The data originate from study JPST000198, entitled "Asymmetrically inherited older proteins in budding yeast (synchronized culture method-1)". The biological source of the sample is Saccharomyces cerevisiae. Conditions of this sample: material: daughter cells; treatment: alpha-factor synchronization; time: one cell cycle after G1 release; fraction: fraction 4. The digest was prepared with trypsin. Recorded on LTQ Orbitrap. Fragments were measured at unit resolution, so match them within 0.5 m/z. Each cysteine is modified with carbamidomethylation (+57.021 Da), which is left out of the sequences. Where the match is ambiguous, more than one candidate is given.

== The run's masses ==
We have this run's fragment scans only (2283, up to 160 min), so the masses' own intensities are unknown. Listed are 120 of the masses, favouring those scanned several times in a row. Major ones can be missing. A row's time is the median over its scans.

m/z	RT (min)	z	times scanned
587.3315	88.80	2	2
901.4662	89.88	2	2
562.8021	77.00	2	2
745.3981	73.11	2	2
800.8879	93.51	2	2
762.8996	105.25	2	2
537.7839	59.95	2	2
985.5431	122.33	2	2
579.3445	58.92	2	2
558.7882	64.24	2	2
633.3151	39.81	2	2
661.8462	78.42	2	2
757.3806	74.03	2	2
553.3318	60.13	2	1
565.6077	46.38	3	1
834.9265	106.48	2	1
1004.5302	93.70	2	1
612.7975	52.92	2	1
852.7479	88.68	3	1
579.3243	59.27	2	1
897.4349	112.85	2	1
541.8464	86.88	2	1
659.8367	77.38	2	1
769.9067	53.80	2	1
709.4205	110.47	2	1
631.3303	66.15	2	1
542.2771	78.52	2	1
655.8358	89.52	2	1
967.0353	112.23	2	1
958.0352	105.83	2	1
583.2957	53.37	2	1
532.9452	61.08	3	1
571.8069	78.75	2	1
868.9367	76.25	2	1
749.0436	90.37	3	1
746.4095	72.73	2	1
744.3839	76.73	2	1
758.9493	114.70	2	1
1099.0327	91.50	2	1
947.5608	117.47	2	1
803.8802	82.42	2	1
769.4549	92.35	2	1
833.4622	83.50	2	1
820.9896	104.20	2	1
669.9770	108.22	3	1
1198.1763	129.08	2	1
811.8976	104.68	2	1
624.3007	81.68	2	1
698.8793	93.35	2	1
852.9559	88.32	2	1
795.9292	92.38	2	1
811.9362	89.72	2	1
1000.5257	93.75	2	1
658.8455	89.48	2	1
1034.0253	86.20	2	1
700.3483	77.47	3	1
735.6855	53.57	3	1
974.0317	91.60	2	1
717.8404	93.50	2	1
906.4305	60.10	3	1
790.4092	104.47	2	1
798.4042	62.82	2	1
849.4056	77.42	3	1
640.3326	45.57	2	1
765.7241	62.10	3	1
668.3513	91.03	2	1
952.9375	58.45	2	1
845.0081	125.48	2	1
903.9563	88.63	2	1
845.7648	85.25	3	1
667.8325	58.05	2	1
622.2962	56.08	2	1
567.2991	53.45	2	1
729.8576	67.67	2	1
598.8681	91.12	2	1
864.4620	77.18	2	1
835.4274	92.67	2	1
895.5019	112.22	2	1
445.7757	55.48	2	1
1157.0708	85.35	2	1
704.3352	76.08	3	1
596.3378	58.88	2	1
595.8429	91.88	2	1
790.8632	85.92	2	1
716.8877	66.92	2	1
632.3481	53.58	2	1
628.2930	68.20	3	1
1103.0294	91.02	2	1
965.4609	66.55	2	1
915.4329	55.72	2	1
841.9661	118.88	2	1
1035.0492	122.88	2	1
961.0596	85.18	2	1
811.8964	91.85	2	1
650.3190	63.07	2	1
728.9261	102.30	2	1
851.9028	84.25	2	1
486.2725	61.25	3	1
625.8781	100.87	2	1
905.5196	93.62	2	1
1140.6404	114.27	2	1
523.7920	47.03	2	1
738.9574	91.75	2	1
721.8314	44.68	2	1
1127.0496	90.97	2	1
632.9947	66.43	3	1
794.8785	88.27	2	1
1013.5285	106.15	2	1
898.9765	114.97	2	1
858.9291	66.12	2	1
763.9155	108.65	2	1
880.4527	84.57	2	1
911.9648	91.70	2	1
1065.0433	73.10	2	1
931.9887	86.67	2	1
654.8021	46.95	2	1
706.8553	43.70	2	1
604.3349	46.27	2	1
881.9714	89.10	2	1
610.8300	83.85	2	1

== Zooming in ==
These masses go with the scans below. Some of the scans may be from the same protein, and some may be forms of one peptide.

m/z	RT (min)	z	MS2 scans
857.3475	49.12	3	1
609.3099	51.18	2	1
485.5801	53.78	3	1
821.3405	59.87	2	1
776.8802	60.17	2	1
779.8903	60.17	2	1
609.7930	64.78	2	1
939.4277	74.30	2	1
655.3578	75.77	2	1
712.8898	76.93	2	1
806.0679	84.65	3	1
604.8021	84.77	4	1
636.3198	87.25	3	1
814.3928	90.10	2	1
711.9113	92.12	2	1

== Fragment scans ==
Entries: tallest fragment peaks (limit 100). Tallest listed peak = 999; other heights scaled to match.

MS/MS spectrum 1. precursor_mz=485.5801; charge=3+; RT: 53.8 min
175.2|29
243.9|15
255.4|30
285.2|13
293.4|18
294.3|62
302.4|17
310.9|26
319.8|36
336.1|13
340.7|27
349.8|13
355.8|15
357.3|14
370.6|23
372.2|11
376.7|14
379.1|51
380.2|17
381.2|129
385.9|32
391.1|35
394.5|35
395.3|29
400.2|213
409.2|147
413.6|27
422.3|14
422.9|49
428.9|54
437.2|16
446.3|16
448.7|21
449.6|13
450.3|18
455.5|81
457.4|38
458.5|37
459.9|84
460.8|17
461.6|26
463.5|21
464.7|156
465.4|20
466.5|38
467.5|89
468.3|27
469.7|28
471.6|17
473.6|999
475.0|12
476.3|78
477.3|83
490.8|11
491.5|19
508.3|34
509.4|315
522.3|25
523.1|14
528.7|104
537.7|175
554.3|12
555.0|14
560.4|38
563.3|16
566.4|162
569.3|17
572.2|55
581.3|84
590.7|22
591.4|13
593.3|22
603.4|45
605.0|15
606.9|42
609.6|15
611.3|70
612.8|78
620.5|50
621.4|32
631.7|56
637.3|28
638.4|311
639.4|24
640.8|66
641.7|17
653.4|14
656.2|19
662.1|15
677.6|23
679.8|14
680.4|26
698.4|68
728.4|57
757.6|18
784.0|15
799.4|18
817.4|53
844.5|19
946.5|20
Matched peaks: no ion series assigned
Proposed sequence: unidentified

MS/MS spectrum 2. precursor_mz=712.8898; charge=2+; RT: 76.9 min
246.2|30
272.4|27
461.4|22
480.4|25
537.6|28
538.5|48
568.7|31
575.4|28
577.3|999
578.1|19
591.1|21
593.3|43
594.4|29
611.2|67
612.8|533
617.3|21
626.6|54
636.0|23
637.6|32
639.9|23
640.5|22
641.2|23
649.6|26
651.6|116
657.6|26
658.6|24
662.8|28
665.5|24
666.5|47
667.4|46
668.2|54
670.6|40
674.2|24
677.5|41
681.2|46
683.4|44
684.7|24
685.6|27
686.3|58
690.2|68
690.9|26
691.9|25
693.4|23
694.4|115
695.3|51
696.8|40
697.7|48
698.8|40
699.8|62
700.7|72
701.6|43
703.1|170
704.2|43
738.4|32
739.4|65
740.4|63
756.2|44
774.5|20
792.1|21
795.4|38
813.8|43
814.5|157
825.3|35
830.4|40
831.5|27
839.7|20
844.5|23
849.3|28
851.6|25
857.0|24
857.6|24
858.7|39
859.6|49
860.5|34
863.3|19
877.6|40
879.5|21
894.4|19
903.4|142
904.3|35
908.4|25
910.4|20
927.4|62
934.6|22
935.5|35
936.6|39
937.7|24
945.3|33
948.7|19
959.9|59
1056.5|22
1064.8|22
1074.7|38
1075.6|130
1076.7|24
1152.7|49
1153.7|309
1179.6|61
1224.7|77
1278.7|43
Matched peaks:
651.6: y6
814.5: y7 +Y
1153.7: y10 +PEI
577.3: y10 2+
1224.7: y11 +A
612.8: y11 2+
611.2: b6
774.5: b7 +Y
593.3: b6-H2O
Proposed sequence: SIAPEIYGNLDVK(+6.02)
Conf.: almost certain
From: DNA replication licensing factor MCM7 (MCM7, P38132)

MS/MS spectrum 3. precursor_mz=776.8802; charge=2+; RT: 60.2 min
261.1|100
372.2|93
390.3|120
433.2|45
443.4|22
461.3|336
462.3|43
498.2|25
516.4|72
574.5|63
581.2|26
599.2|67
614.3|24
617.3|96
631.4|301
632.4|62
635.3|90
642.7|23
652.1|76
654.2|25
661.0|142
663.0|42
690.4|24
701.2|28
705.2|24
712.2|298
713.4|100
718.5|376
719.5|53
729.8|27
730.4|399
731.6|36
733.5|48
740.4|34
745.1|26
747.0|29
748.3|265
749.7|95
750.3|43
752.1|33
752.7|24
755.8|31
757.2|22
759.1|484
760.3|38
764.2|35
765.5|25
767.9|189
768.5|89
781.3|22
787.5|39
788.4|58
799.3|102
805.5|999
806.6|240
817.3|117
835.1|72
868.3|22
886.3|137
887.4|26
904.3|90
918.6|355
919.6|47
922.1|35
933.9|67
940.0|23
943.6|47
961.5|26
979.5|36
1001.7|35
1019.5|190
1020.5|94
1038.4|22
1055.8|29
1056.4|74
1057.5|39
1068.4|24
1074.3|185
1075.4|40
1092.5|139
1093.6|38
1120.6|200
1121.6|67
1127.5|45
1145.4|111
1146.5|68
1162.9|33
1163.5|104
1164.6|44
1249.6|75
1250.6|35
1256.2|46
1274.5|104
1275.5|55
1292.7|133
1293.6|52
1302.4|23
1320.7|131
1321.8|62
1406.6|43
Matched peaks:
261.1: y2 +NK
390.3: y3 +E
461.3: y4 +A
574.5: y5 +L
631.4: y6 +G
718.5: y7 +S
805.5: y8 +S
918.6: y9 +I
1019.5: y10 +T
1120.6: y11 +T
1249.6: y12 +E
1320.7: y13 +A
661.0: y13 2+
433.2: b4
635.3: b6 +TT
748.3: b7 +I
979.5: b10 +SSG
1092.5: b11 +L
1163.5: b12 +A
1292.7: b13 +E
372.2: y3-H2O
787.5: y8-H2O
788.4: y8-NH3
617.3: b6-H2O
730.4: b7-H2O
961.5: b10-H2O
767.9: precursor-H2O 2+
462.3: y4 isotope
632.4: y6 isotope
719.5: y7 isotope
731.6: b7-H2O isotope
806.6: y8 isotope
919.6: y9 isotope
1020.5: y10 isotope
1093.6: b11 isotope
1121.6: y11 isotope
1164.6: b12 isotope
1250.6: y12 isotope
1293.6: b13 isotope
1321.8: y13 isotope
Proposed sequence: TMAETTISSGLAENK
Conf.: almost certain
From: Ribosomal RNA-processing protein 12 (RRP12, Q12754)

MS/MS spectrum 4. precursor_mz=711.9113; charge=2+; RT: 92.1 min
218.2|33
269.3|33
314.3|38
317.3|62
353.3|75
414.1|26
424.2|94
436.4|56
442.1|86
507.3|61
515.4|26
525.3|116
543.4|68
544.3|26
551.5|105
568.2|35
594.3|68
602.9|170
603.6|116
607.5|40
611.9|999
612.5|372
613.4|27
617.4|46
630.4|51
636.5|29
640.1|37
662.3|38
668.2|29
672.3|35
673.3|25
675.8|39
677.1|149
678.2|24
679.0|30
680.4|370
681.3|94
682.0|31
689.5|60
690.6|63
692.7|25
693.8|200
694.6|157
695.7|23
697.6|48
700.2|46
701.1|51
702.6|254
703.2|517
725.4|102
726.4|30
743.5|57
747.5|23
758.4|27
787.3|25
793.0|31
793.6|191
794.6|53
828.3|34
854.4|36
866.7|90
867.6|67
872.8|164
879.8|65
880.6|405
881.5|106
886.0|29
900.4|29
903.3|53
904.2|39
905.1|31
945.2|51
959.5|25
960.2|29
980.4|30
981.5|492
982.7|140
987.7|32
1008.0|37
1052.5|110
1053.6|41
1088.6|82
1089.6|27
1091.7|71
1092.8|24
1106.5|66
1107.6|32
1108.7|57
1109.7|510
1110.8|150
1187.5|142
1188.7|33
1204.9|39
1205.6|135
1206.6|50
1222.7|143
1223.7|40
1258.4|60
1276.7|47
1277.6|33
Matched peaks:
436.4: y4
551.5: y5 +D
680.4: y6 +E
793.6: y7 +I
880.6: y8 +S
981.5: y9 +T
1052.5: y10 +A
1109.7: y11 +G
1222.7: y12 +I
611.9: y12 2+
314.3: b3 +SII
442.1: b5 +GA
543.4: b6 +T
630.4: b7 +S
743.5: b8 +I
872.8: b9 +E
987.7: b10 +D
1091.7: y11-H2O
1205.6: y12-NH3
602.9: y12-H2O 2+
353.3: b4-H2O
424.2: b5-H2O
525.3: b6-H2O
725.4: b8-H2O
515.4: a6
703.2: precursor-H2O 2+
544.3: b6 isotope
681.3: y6 isotope
726.4: b8-H2O isotope
794.6: y7 isotope
881.5: y8 isotope
982.7: y9 isotope
1053.6: y10 isotope
1110.8: y11 isotope
1206.6: y12-NH3 isotope
1223.7: y12 isotope
Proposed sequence: SIIGATSIEDLVAK(+6.02)
Conf.: almost certain
From: 6-phosphogluconate dehydrogenase, decarboxylating 2 (GND2, P53319)

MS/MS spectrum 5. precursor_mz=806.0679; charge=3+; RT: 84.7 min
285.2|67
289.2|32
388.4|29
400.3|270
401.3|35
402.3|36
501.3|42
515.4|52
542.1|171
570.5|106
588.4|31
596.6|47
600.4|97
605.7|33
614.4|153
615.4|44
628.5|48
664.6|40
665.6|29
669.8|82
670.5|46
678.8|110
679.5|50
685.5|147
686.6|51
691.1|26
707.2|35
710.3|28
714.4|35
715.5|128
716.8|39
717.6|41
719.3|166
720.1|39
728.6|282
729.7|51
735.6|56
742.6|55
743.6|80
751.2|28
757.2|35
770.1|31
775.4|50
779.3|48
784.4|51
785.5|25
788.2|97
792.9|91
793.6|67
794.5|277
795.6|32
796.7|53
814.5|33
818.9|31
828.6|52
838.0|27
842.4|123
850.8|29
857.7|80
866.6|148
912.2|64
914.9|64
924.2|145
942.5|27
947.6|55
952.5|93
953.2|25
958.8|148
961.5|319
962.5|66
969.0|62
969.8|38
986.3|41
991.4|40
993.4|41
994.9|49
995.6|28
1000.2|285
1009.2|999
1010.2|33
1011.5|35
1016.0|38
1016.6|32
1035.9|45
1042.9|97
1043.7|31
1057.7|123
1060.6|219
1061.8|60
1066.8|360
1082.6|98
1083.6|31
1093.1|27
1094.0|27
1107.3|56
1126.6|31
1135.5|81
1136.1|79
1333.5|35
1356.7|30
Matched peaks:
400.3: y4
570.5: y6 +GI
685.5: y7 +D
814.5: y8 +E
961.5: y9 +F
1060.6: y10 +V
838.0: y15 2+
958.8: y17 2+ +IK
1066.8: y19 2+ +TD
285.2: b2 +FH
501.3: b4 +TD
614.4: b5 +I
1356.7: b11
678.8: b11 2+
728.6: b12 2+ +V
866.6: b14 2+ +FE
924.2: b15 2+ +D
952.5: b16 2+ +G
1009.2: b17 2+ +I
669.8: b11-H2O 2+
792.9: b13-H2O 2+
1000.2: b17-H2O 2+
1057.7: b18 2+ or y19-H2O 2+
1135.5: y20 2+ or b20 2+
401.3: y4 isotope
615.4: b5 isotope
686.6: y7 isotope
962.5: y9 isotope
1061.8: y10 isotope
Proposed sequence: FHTDIKPDECIVFEDGIPGVK
Conf.: almost certain
From: Probable pseudouridine-5'-phosphatase YKL033W-A (YKL033W-A, Q86ZR7)

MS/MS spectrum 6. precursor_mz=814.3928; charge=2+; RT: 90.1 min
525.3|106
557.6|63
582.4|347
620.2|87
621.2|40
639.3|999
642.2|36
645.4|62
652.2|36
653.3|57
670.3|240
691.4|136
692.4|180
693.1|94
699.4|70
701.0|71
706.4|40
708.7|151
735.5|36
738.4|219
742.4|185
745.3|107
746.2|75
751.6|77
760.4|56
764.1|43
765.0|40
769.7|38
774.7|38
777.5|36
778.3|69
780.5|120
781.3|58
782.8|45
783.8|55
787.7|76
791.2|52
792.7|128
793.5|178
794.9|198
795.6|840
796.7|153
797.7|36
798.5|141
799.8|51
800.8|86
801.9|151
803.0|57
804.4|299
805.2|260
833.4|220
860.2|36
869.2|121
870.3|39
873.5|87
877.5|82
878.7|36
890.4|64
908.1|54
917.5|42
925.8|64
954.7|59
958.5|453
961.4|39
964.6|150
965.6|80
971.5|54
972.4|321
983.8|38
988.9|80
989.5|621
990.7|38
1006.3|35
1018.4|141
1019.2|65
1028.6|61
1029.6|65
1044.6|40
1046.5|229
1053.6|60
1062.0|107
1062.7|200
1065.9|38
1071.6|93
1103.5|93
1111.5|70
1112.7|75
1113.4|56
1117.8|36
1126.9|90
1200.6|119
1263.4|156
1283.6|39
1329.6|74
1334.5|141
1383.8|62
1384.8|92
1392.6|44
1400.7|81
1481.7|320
Matched peaks:
525.3: y4
582.4: y5 +G
639.3: y6 +G
738.4: y7 +V
795.6: y8 +G
958.5: y9 +Y
1071.6: y10 +I
1200.6: y11 +E
1329.6: y12 +E
1400.7: y13 +A
670.3: b6
833.4: b7 +Y
890.4: b8 +G
989.5: b9 +V
1046.5: b10 +G
1103.5: b11 +G
1334.5: b13 +CA
1481.7: b14 +F
653.3: b6-NH3
873.5: b8-NH3
971.5: b9-H2O
1028.6: b10-H2O
1029.6: b10-NH3
796.7: y8 isotope
990.7: b9 isotope
Proposed sequence: NIAEEIYGVGGCAFK
Conf.: almost certain
From: Arginyl-tRNA--protein transferase 1 (ATE1, P16639)

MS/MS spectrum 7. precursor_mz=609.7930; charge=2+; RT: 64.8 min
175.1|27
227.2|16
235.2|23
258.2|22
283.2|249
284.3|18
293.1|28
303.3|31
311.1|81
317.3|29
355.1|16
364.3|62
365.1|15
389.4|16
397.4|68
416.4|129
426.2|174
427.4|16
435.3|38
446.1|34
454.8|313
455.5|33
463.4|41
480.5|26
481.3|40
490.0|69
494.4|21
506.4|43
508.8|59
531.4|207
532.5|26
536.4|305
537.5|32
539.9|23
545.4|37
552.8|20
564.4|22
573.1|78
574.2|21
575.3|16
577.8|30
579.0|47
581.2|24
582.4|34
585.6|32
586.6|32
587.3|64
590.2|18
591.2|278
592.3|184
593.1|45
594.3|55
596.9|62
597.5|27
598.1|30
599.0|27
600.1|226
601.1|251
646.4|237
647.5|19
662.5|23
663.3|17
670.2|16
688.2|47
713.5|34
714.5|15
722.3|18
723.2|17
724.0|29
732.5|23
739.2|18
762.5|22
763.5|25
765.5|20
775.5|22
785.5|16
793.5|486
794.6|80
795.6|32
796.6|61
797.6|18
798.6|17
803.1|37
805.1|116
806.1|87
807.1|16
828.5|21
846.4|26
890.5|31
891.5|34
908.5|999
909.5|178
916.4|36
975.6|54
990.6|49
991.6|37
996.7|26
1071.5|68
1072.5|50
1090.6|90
Matched peaks:
175.1: y1 +R
303.3: y2 +K
416.4: y3 +I
531.4: y4 +D
646.4: y5 +D
793.5: y6 +F
908.5: y7 +D
454.8: y7 2+
1071.5: y8 +Y
536.4: y8 2+
311.1: b2 +FY
426.2: b3 +D
688.2: b5 +FD
916.4: b7 +DI
775.5: y6-H2O
890.5: y7-H2O
891.5: y7-NH3
293.1: b2-H2O
283.2: a2
601.1: precursor-H2O 2+
427.4: b3 isotope
532.5: y4 isotope
647.5: y5 isotope
794.6: y6 isotope
909.5: y7 isotope
1072.5: y8 isotope
Proposed sequence: FYDFDDIKR
Conf.: almost certain
From: Dynamin-related protein DNM1 (DNM1, P54861)

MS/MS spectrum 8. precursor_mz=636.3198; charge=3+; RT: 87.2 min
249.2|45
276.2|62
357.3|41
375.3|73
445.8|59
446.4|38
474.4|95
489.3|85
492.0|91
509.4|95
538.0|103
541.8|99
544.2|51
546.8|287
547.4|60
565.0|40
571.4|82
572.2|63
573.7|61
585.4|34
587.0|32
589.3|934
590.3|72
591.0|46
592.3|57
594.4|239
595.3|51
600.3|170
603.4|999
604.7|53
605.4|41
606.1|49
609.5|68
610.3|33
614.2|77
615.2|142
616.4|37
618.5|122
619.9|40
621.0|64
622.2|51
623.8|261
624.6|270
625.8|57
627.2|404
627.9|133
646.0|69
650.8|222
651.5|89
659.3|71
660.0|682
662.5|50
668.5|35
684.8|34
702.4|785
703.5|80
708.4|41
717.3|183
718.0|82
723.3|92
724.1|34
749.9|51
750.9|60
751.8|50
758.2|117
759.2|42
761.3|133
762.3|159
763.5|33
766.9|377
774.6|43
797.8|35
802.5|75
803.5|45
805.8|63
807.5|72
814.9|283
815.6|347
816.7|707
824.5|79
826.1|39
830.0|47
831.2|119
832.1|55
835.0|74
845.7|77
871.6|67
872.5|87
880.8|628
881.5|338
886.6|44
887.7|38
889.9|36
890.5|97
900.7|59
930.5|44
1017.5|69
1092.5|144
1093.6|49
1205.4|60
Matched peaks:
276.2: y2 +EK
375.3: y3 +V
474.4: y4 +V
589.3: y5 +D
702.4: y6 +L
815.6: y7 +L
930.5: y8 +D
1017.5: y9 +S
509.4: y9 2+
623.8: y11 2+ +VE
835.0: y14 2+ +PYY
761.3: b6
890.5: b7 +E
489.3: b8 2+ +S
1092.5: b9 +D
546.8: b9 2+
603.4: b10 2+ +L
660.0: b11 2+ +L
717.3: b12 2+ +D
766.9: b13 2+ +V
816.7: b14 2+ +V
880.8: b15 2+ +E
571.4: y5-H2O
538.0: b9-H2O 2+
594.4: b10-H2O 2+
650.8: b11-H2O 2+
590.3: y5 isotope
703.5: y6 isotope
1093.6: b9 isotope
Proposed sequence: THPYYVESDLLDVVEK
Conf.: almost certain
From: tRNA (uracil(54)-C(5))-methyltransferase (TRM2, P33753)

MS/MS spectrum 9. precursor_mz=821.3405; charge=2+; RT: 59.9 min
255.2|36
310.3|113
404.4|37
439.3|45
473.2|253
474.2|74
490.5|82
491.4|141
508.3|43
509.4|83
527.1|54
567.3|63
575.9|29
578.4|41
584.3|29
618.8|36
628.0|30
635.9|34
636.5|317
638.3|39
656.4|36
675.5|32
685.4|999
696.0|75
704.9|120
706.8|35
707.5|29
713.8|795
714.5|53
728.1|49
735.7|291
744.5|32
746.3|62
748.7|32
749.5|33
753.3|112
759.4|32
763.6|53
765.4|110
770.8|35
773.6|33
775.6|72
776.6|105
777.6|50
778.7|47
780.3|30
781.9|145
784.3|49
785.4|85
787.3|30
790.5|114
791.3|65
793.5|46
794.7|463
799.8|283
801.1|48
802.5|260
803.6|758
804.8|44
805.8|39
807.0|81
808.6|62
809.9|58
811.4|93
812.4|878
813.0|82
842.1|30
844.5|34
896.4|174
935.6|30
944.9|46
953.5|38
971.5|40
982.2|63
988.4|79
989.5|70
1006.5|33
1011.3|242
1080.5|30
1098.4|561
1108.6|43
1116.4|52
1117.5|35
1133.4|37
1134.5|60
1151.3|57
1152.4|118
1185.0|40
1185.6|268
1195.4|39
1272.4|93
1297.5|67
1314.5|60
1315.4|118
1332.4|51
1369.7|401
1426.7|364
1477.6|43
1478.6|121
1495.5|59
Matched peaks:
310.3: y2 +YK
473.2: y3 +Y
636.5: y4 +Y
765.4: y5 +E
896.4: y6 +M
1011.3: y7 +D
1098.4: y8 +S
1185.6: y9 +S
1272.4: y10 +S
1369.7: y11 +P
685.4: y11 2+
1426.7: y12 +G
713.8: y12 2+
746.3: b8
1006.5: b10 +ME
1332.4: b12 +YY
1080.5: y8-H2O
704.9: y12-H2O 2+
255.2: b3-H2O
439.3: b5-H2O
988.4: b10-H2O
1152.4: b11-NH3
1314.5: b12-H2O
1315.4: b12-NH3
1477.6: b13-H2O
1478.6: b13-NH3
812.4: precursor-H2O 2+
474.2: y3 isotope
Proposed sequence: TNGPSSSDMEYYYK
Conf.: almost certain
From: DNA primase small subunit (PRI1, P10363)

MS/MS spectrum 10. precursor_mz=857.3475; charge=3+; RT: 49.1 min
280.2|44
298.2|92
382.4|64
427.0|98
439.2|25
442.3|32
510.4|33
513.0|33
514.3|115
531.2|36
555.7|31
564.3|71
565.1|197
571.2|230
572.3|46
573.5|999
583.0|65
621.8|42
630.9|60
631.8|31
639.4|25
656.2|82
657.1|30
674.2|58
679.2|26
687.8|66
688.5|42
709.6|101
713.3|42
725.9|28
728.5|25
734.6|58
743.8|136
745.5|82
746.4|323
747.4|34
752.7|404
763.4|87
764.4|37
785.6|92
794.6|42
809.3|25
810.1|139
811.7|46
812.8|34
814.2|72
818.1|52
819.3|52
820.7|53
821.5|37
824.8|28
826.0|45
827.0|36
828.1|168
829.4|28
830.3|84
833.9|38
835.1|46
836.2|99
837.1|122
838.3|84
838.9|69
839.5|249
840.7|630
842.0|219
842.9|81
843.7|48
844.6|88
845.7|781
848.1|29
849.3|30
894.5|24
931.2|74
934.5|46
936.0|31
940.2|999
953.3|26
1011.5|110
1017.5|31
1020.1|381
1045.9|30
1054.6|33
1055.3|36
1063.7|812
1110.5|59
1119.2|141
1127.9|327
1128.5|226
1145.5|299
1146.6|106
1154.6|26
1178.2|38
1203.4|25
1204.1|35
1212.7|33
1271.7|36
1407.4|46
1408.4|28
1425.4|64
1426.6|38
Matched peaks:
565.1: y5
763.4: y7 +PT
934.5: y9 +GN
1145.5: y11 +PN
573.5: y11 2+
630.9: y12 2+ +D
687.8: y13 2+ +N
940.2: y17 2+
1020.1: y18 2+ +C
1063.7: y19 2+ +S
709.6: y19 3+
1127.9: y20 2+ +E
1425.4: b11
745.5: y7-H2O
1119.2: y20-H2O 2+
298.2: b2-H2O
427.0: b3-H2O
514.3: b4-H2O
746.4: y7-NH3 or y20-H2O 3+
752.7: y14 2+ or y20 3+
810.1: y15 2+ or b13-H2O 2+
764.4: y7 isotope
1146.6: y11 isotope
1426.6: b11 isotope
Proposed sequence: EWESCYPDENDPNGNPTGHSHK
Conf.: almost certain
From: Intrastrand cross-link recognition protein (IXR1, P33417)

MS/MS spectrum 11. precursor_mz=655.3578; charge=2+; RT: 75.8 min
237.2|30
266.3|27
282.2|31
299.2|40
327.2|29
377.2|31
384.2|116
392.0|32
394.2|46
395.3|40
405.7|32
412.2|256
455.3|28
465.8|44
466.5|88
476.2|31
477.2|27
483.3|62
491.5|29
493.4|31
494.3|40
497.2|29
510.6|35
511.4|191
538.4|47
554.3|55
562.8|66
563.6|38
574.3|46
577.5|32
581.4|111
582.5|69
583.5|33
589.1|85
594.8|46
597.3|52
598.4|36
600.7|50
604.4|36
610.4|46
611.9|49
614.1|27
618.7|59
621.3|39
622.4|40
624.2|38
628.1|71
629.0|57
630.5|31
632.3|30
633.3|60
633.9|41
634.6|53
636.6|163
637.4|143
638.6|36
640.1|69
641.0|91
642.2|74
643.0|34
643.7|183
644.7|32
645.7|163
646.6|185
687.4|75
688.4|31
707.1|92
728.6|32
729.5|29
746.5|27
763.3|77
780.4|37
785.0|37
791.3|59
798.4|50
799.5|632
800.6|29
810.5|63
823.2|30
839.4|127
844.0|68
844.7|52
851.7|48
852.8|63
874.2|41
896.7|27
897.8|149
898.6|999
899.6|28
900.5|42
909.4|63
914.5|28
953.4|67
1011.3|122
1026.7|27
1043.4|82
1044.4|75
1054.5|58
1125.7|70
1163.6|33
Matched peaks:
266.3: y2 +LK(+6.02)
466.5: y4 +AE
581.4: y5 +D
799.5: y7 +FA
898.6: y8 +V
1125.7: y10 +NI
299.2: b3 +SPN
412.2: b4 +I
511.4: b5 +V
282.2: b3-NH3
394.2: b4-H2O
493.4: b5-H2O
494.3: b5-NH3
384.2: a4
483.3: a5
646.6: precursor-H2O 2+
800.6: y7 isotope
899.6: y8 isotope
Proposed sequence: SPNIVFADAELK(+6.02)
Conf.: almost certain
From: Potassium-activated aldehyde dehydrogenase, mitochondrial (ALD4, P46367)

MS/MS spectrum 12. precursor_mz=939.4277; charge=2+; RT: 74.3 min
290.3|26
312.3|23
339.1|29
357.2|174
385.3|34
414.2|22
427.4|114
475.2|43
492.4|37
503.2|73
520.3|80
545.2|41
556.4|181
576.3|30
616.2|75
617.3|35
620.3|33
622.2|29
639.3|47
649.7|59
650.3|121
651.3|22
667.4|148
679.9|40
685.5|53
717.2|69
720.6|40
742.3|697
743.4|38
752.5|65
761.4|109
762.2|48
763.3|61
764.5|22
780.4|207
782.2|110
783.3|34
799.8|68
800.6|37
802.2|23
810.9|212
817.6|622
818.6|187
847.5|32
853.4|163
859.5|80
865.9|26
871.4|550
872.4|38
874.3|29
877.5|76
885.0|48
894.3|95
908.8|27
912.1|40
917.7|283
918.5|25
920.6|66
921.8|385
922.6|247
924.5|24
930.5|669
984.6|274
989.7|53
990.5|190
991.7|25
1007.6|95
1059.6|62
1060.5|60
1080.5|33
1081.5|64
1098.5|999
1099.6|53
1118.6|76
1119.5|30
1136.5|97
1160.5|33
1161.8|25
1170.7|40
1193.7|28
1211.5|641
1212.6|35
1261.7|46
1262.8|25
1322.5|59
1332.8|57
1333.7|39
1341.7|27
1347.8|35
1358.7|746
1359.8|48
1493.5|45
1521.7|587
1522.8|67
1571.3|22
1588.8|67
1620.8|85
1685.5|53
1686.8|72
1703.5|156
Matched peaks:
290.3: y2 +DR
427.4: y3 +H
556.4: y4 +E
742.3: y6 +GE
871.4: y7 +E
984.6: y8 +I
1098.5: y9 +N
1211.5: y10 +I
1358.7: y11 +F
679.9: y11 2+
1521.7: y12 +Y
761.4: y12 2+
1620.8: y13 +V
810.9: y13 2+
859.5: y14 2+ +P
357.2: b3 +CPV
520.3: b4 +Y
667.4: b5 +F
780.4: b6 +I
894.3: b7 +N
1007.6: b8 +I
1136.5: b9 +E
1193.7: b10 +G
1588.8: b13 +EEH
853.4: y7-H2O
1080.5: y9-H2O
1081.5: y9-NH3
1341.7: y11-NH3
650.3: b5-NH3
877.5: b7-NH3
990.5: b8-NH3
1118.6: b9-H2O
1686.8: b14-NH3
639.3: a5
930.5: precursor-H2O 2+
651.3: b5-NH3 isotope
743.4: y6 isotope
872.4: y7 isotope
991.7: b8-NH3 isotope
1099.6: y9 isotope
1212.6: y10 isotope
1359.8: y11 isotope
1522.8: y12 isotope
Proposed sequence: CPVYFINIEGEEHDR
Conf.: almost certain
From: Valine--tRNA ligase, mitochondrial (VAS1, P07806)

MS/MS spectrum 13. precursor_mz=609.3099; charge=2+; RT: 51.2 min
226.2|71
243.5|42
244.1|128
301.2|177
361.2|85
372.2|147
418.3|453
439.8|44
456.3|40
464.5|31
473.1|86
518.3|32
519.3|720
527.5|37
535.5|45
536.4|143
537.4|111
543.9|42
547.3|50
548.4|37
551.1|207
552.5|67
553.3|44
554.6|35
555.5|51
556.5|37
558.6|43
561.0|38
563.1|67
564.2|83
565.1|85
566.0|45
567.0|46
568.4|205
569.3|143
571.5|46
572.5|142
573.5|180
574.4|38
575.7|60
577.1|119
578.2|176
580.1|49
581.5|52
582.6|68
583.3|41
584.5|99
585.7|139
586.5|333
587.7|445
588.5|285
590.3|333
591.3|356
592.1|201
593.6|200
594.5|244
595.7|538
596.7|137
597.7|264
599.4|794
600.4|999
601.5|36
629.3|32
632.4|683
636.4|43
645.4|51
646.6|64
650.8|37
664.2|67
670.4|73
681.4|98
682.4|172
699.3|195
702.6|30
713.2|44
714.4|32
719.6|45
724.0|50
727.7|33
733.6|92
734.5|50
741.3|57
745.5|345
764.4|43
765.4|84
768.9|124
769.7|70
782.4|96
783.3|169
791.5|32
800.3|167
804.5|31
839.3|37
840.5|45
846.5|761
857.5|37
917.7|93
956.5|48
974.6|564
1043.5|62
Matched peaks:
361.2: y3 +GER
418.3: y4 +G
519.3: y5 +T
632.4: y6 +I
745.5: y7 +L
846.5: y8 +T
917.7: y9 +A
974.6: y10 +G
244.1: b2 +NE
301.2: b3 +G
372.2: b4 +A
473.1: b5 +T
586.5: b6 +L
699.3: b7 +I
857.5: b9 +TG
226.2: b2-H2O
456.3: b5-NH3
568.4: b6-H2O
681.4: b7-H2O
682.4: b7-NH3
782.4: b8-H2O
840.5: b9-NH3
600.4: precursor-H2O 2+
Proposed sequence: NEGATLITGGER
Conf.: almost certain
From: Potassium-activated aldehyde dehydrogenase, mitochondrial (ALD4, P46367)

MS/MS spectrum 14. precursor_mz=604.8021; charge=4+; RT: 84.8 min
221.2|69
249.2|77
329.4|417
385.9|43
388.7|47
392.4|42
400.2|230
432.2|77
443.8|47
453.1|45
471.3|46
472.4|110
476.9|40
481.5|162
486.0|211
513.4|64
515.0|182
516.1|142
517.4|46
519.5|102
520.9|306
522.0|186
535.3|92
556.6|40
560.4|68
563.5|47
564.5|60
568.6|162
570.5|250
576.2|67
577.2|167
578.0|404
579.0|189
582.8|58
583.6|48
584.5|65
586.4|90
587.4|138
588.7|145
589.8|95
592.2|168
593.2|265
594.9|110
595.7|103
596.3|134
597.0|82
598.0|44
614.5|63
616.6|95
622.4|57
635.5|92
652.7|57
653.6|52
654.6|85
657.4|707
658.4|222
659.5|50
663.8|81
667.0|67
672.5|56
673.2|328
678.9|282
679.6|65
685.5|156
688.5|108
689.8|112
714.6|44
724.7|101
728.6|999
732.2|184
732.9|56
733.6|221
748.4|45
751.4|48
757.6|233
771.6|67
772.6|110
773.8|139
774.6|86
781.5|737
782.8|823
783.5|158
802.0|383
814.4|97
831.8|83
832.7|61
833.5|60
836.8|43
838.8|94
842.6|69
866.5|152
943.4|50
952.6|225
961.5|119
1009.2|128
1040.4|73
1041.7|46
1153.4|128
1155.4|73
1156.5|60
The same neutral mass as scan 5, in a different charge state and at about the same time. The peaks in common include that scan's b14 2+, b16 2+, b17 2+, y4, y6, y7, y8 and y9.
Matched peaks:
400.2: y4
513.4: y5 +I
570.5: y6 +G
685.5: y7 +D
814.4: y8 +E
961.5: y9 +F
481.5: y9 2+
587.4: y11 2+ +IV
732.2: y13 2+ +EC
622.4: b10 2+
678.9: b11 2+ +I
728.6: b12 2+ +V
802.0: b13 2+ +F
535.3: b13 3+
866.5: b14 2+ +E
578.0: b14 3+
616.6: b15 3+ +D
952.6: b16 2+ +G
635.5: b16 3+
1009.2: b17 2+ +I
673.2: b17 3+
Proposed sequence: FHTDIKPDECIVFEDGIPGVK
Conf.: almost certain
From: Probable pseudouridine-5'-phosphatase YKL033W-A (YKL033W-A, Q86ZR7)

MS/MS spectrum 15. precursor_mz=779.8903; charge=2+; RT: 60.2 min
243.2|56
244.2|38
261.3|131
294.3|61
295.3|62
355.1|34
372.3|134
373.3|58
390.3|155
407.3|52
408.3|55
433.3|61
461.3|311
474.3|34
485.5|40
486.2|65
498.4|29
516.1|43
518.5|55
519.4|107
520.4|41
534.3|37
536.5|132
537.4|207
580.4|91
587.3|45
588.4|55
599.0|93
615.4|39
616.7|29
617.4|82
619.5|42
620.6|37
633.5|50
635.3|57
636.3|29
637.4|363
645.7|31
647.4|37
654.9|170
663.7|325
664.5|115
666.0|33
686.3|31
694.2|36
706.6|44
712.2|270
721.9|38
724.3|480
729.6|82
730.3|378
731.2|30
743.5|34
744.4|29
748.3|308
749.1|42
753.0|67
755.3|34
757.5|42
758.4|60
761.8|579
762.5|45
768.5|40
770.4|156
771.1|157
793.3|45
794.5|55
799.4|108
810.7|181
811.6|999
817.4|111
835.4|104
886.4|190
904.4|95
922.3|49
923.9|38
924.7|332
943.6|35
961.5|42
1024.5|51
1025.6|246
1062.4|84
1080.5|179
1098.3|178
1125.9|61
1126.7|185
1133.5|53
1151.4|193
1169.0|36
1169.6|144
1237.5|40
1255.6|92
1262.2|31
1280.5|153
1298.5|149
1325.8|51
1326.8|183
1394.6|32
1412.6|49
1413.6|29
Relative to scan 3, the neutral mass is about 6.02 Da heavier. Shared peaks include that scan's b4, b6 and b7. Shifted by that mass: scan 3's y5 to 580.4, y6 to 637.4, y7 to 724.3, y8 to 811.6, y9 to 924.7.
Matched peaks:
580.4: y5
637.4: y6 +G
724.3: y7 +S
811.6: y8 +S
924.7: y9 +I
1025.6: y10 +T
1126.7: y11 +T
1255.6: y12 +E
1326.8: y13 +A
663.7: y13 2+
729.6: y14 2+ +M
433.3: b4
534.3: b5 +T
635.3: b6 +T
748.3: b7 +I
835.4: b8 +S
794.5: y8-NH3
654.9: y13-H2O 2+
617.4: b6-H2O
730.3: b7-H2O
817.4: b8-H2O
904.4: b9-H2O
961.5: b10-H2O
771.1: precursor-H2O 2+
636.3: b6 isotope
731.2: b7-H2O isotope
Proposed sequence: TMAETTISSGLAENK(+6.02)
Conf.: almost certain
From: Ribosomal RNA-processing protein 12 (RRP12, Q12754)

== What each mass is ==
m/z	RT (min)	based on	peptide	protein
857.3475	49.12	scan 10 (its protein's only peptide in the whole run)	EWESCYPDENDPNGNPTGHSHK	IXR1 (rests on one peptide)
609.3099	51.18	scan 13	NEGATLITGGER	ALD4
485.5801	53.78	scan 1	unknown	-
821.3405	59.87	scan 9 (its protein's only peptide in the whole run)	TNGPSSSDMEYYYK	PRI1 (rests on one peptide)
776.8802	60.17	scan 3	TMAETTISSGLAENK	RRP12
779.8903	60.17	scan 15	TMAETTISSGLAENK(+6.02)	RRP12
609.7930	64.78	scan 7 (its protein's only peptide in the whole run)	FYDFDDIKR	DNM1 (rests on one peptide)
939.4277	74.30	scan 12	CPVYFINIEGEEHDR	VAS1
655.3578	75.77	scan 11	SPNIVFADAELK(+6.02)	ALD4
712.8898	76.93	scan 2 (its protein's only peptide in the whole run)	SIAPEIYGNLDVK(+6.02)	MCM7 (rests on one peptide)
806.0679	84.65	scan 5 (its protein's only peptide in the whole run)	FHTDIKPDECIVFEDGIPGVK	YKL033W-A (rests on one peptide)
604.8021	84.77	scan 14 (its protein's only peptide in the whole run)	FHTDIKPDECIVFEDGIPGVK	YKL033W-A (rests on one peptide)
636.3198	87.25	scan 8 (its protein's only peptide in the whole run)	THPYYVESDLLDVVEK	TRM2 (rests on one peptide)
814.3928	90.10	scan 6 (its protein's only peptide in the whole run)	NIAEEIYGVGGCAFK	ATE1 (rests on one peptide)
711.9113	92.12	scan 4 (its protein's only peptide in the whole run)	SIIGATSIEDLVAK(+6.02)	GND2 (rests on one peptide)

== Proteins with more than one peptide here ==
- Scans 11 and 13: 2 peptides of Potassium-activated aldehyde dehydrogenase, mitochondrial (ALD4, P46367). These scans cover residues 295-306 and 384-395 of its 519 residues.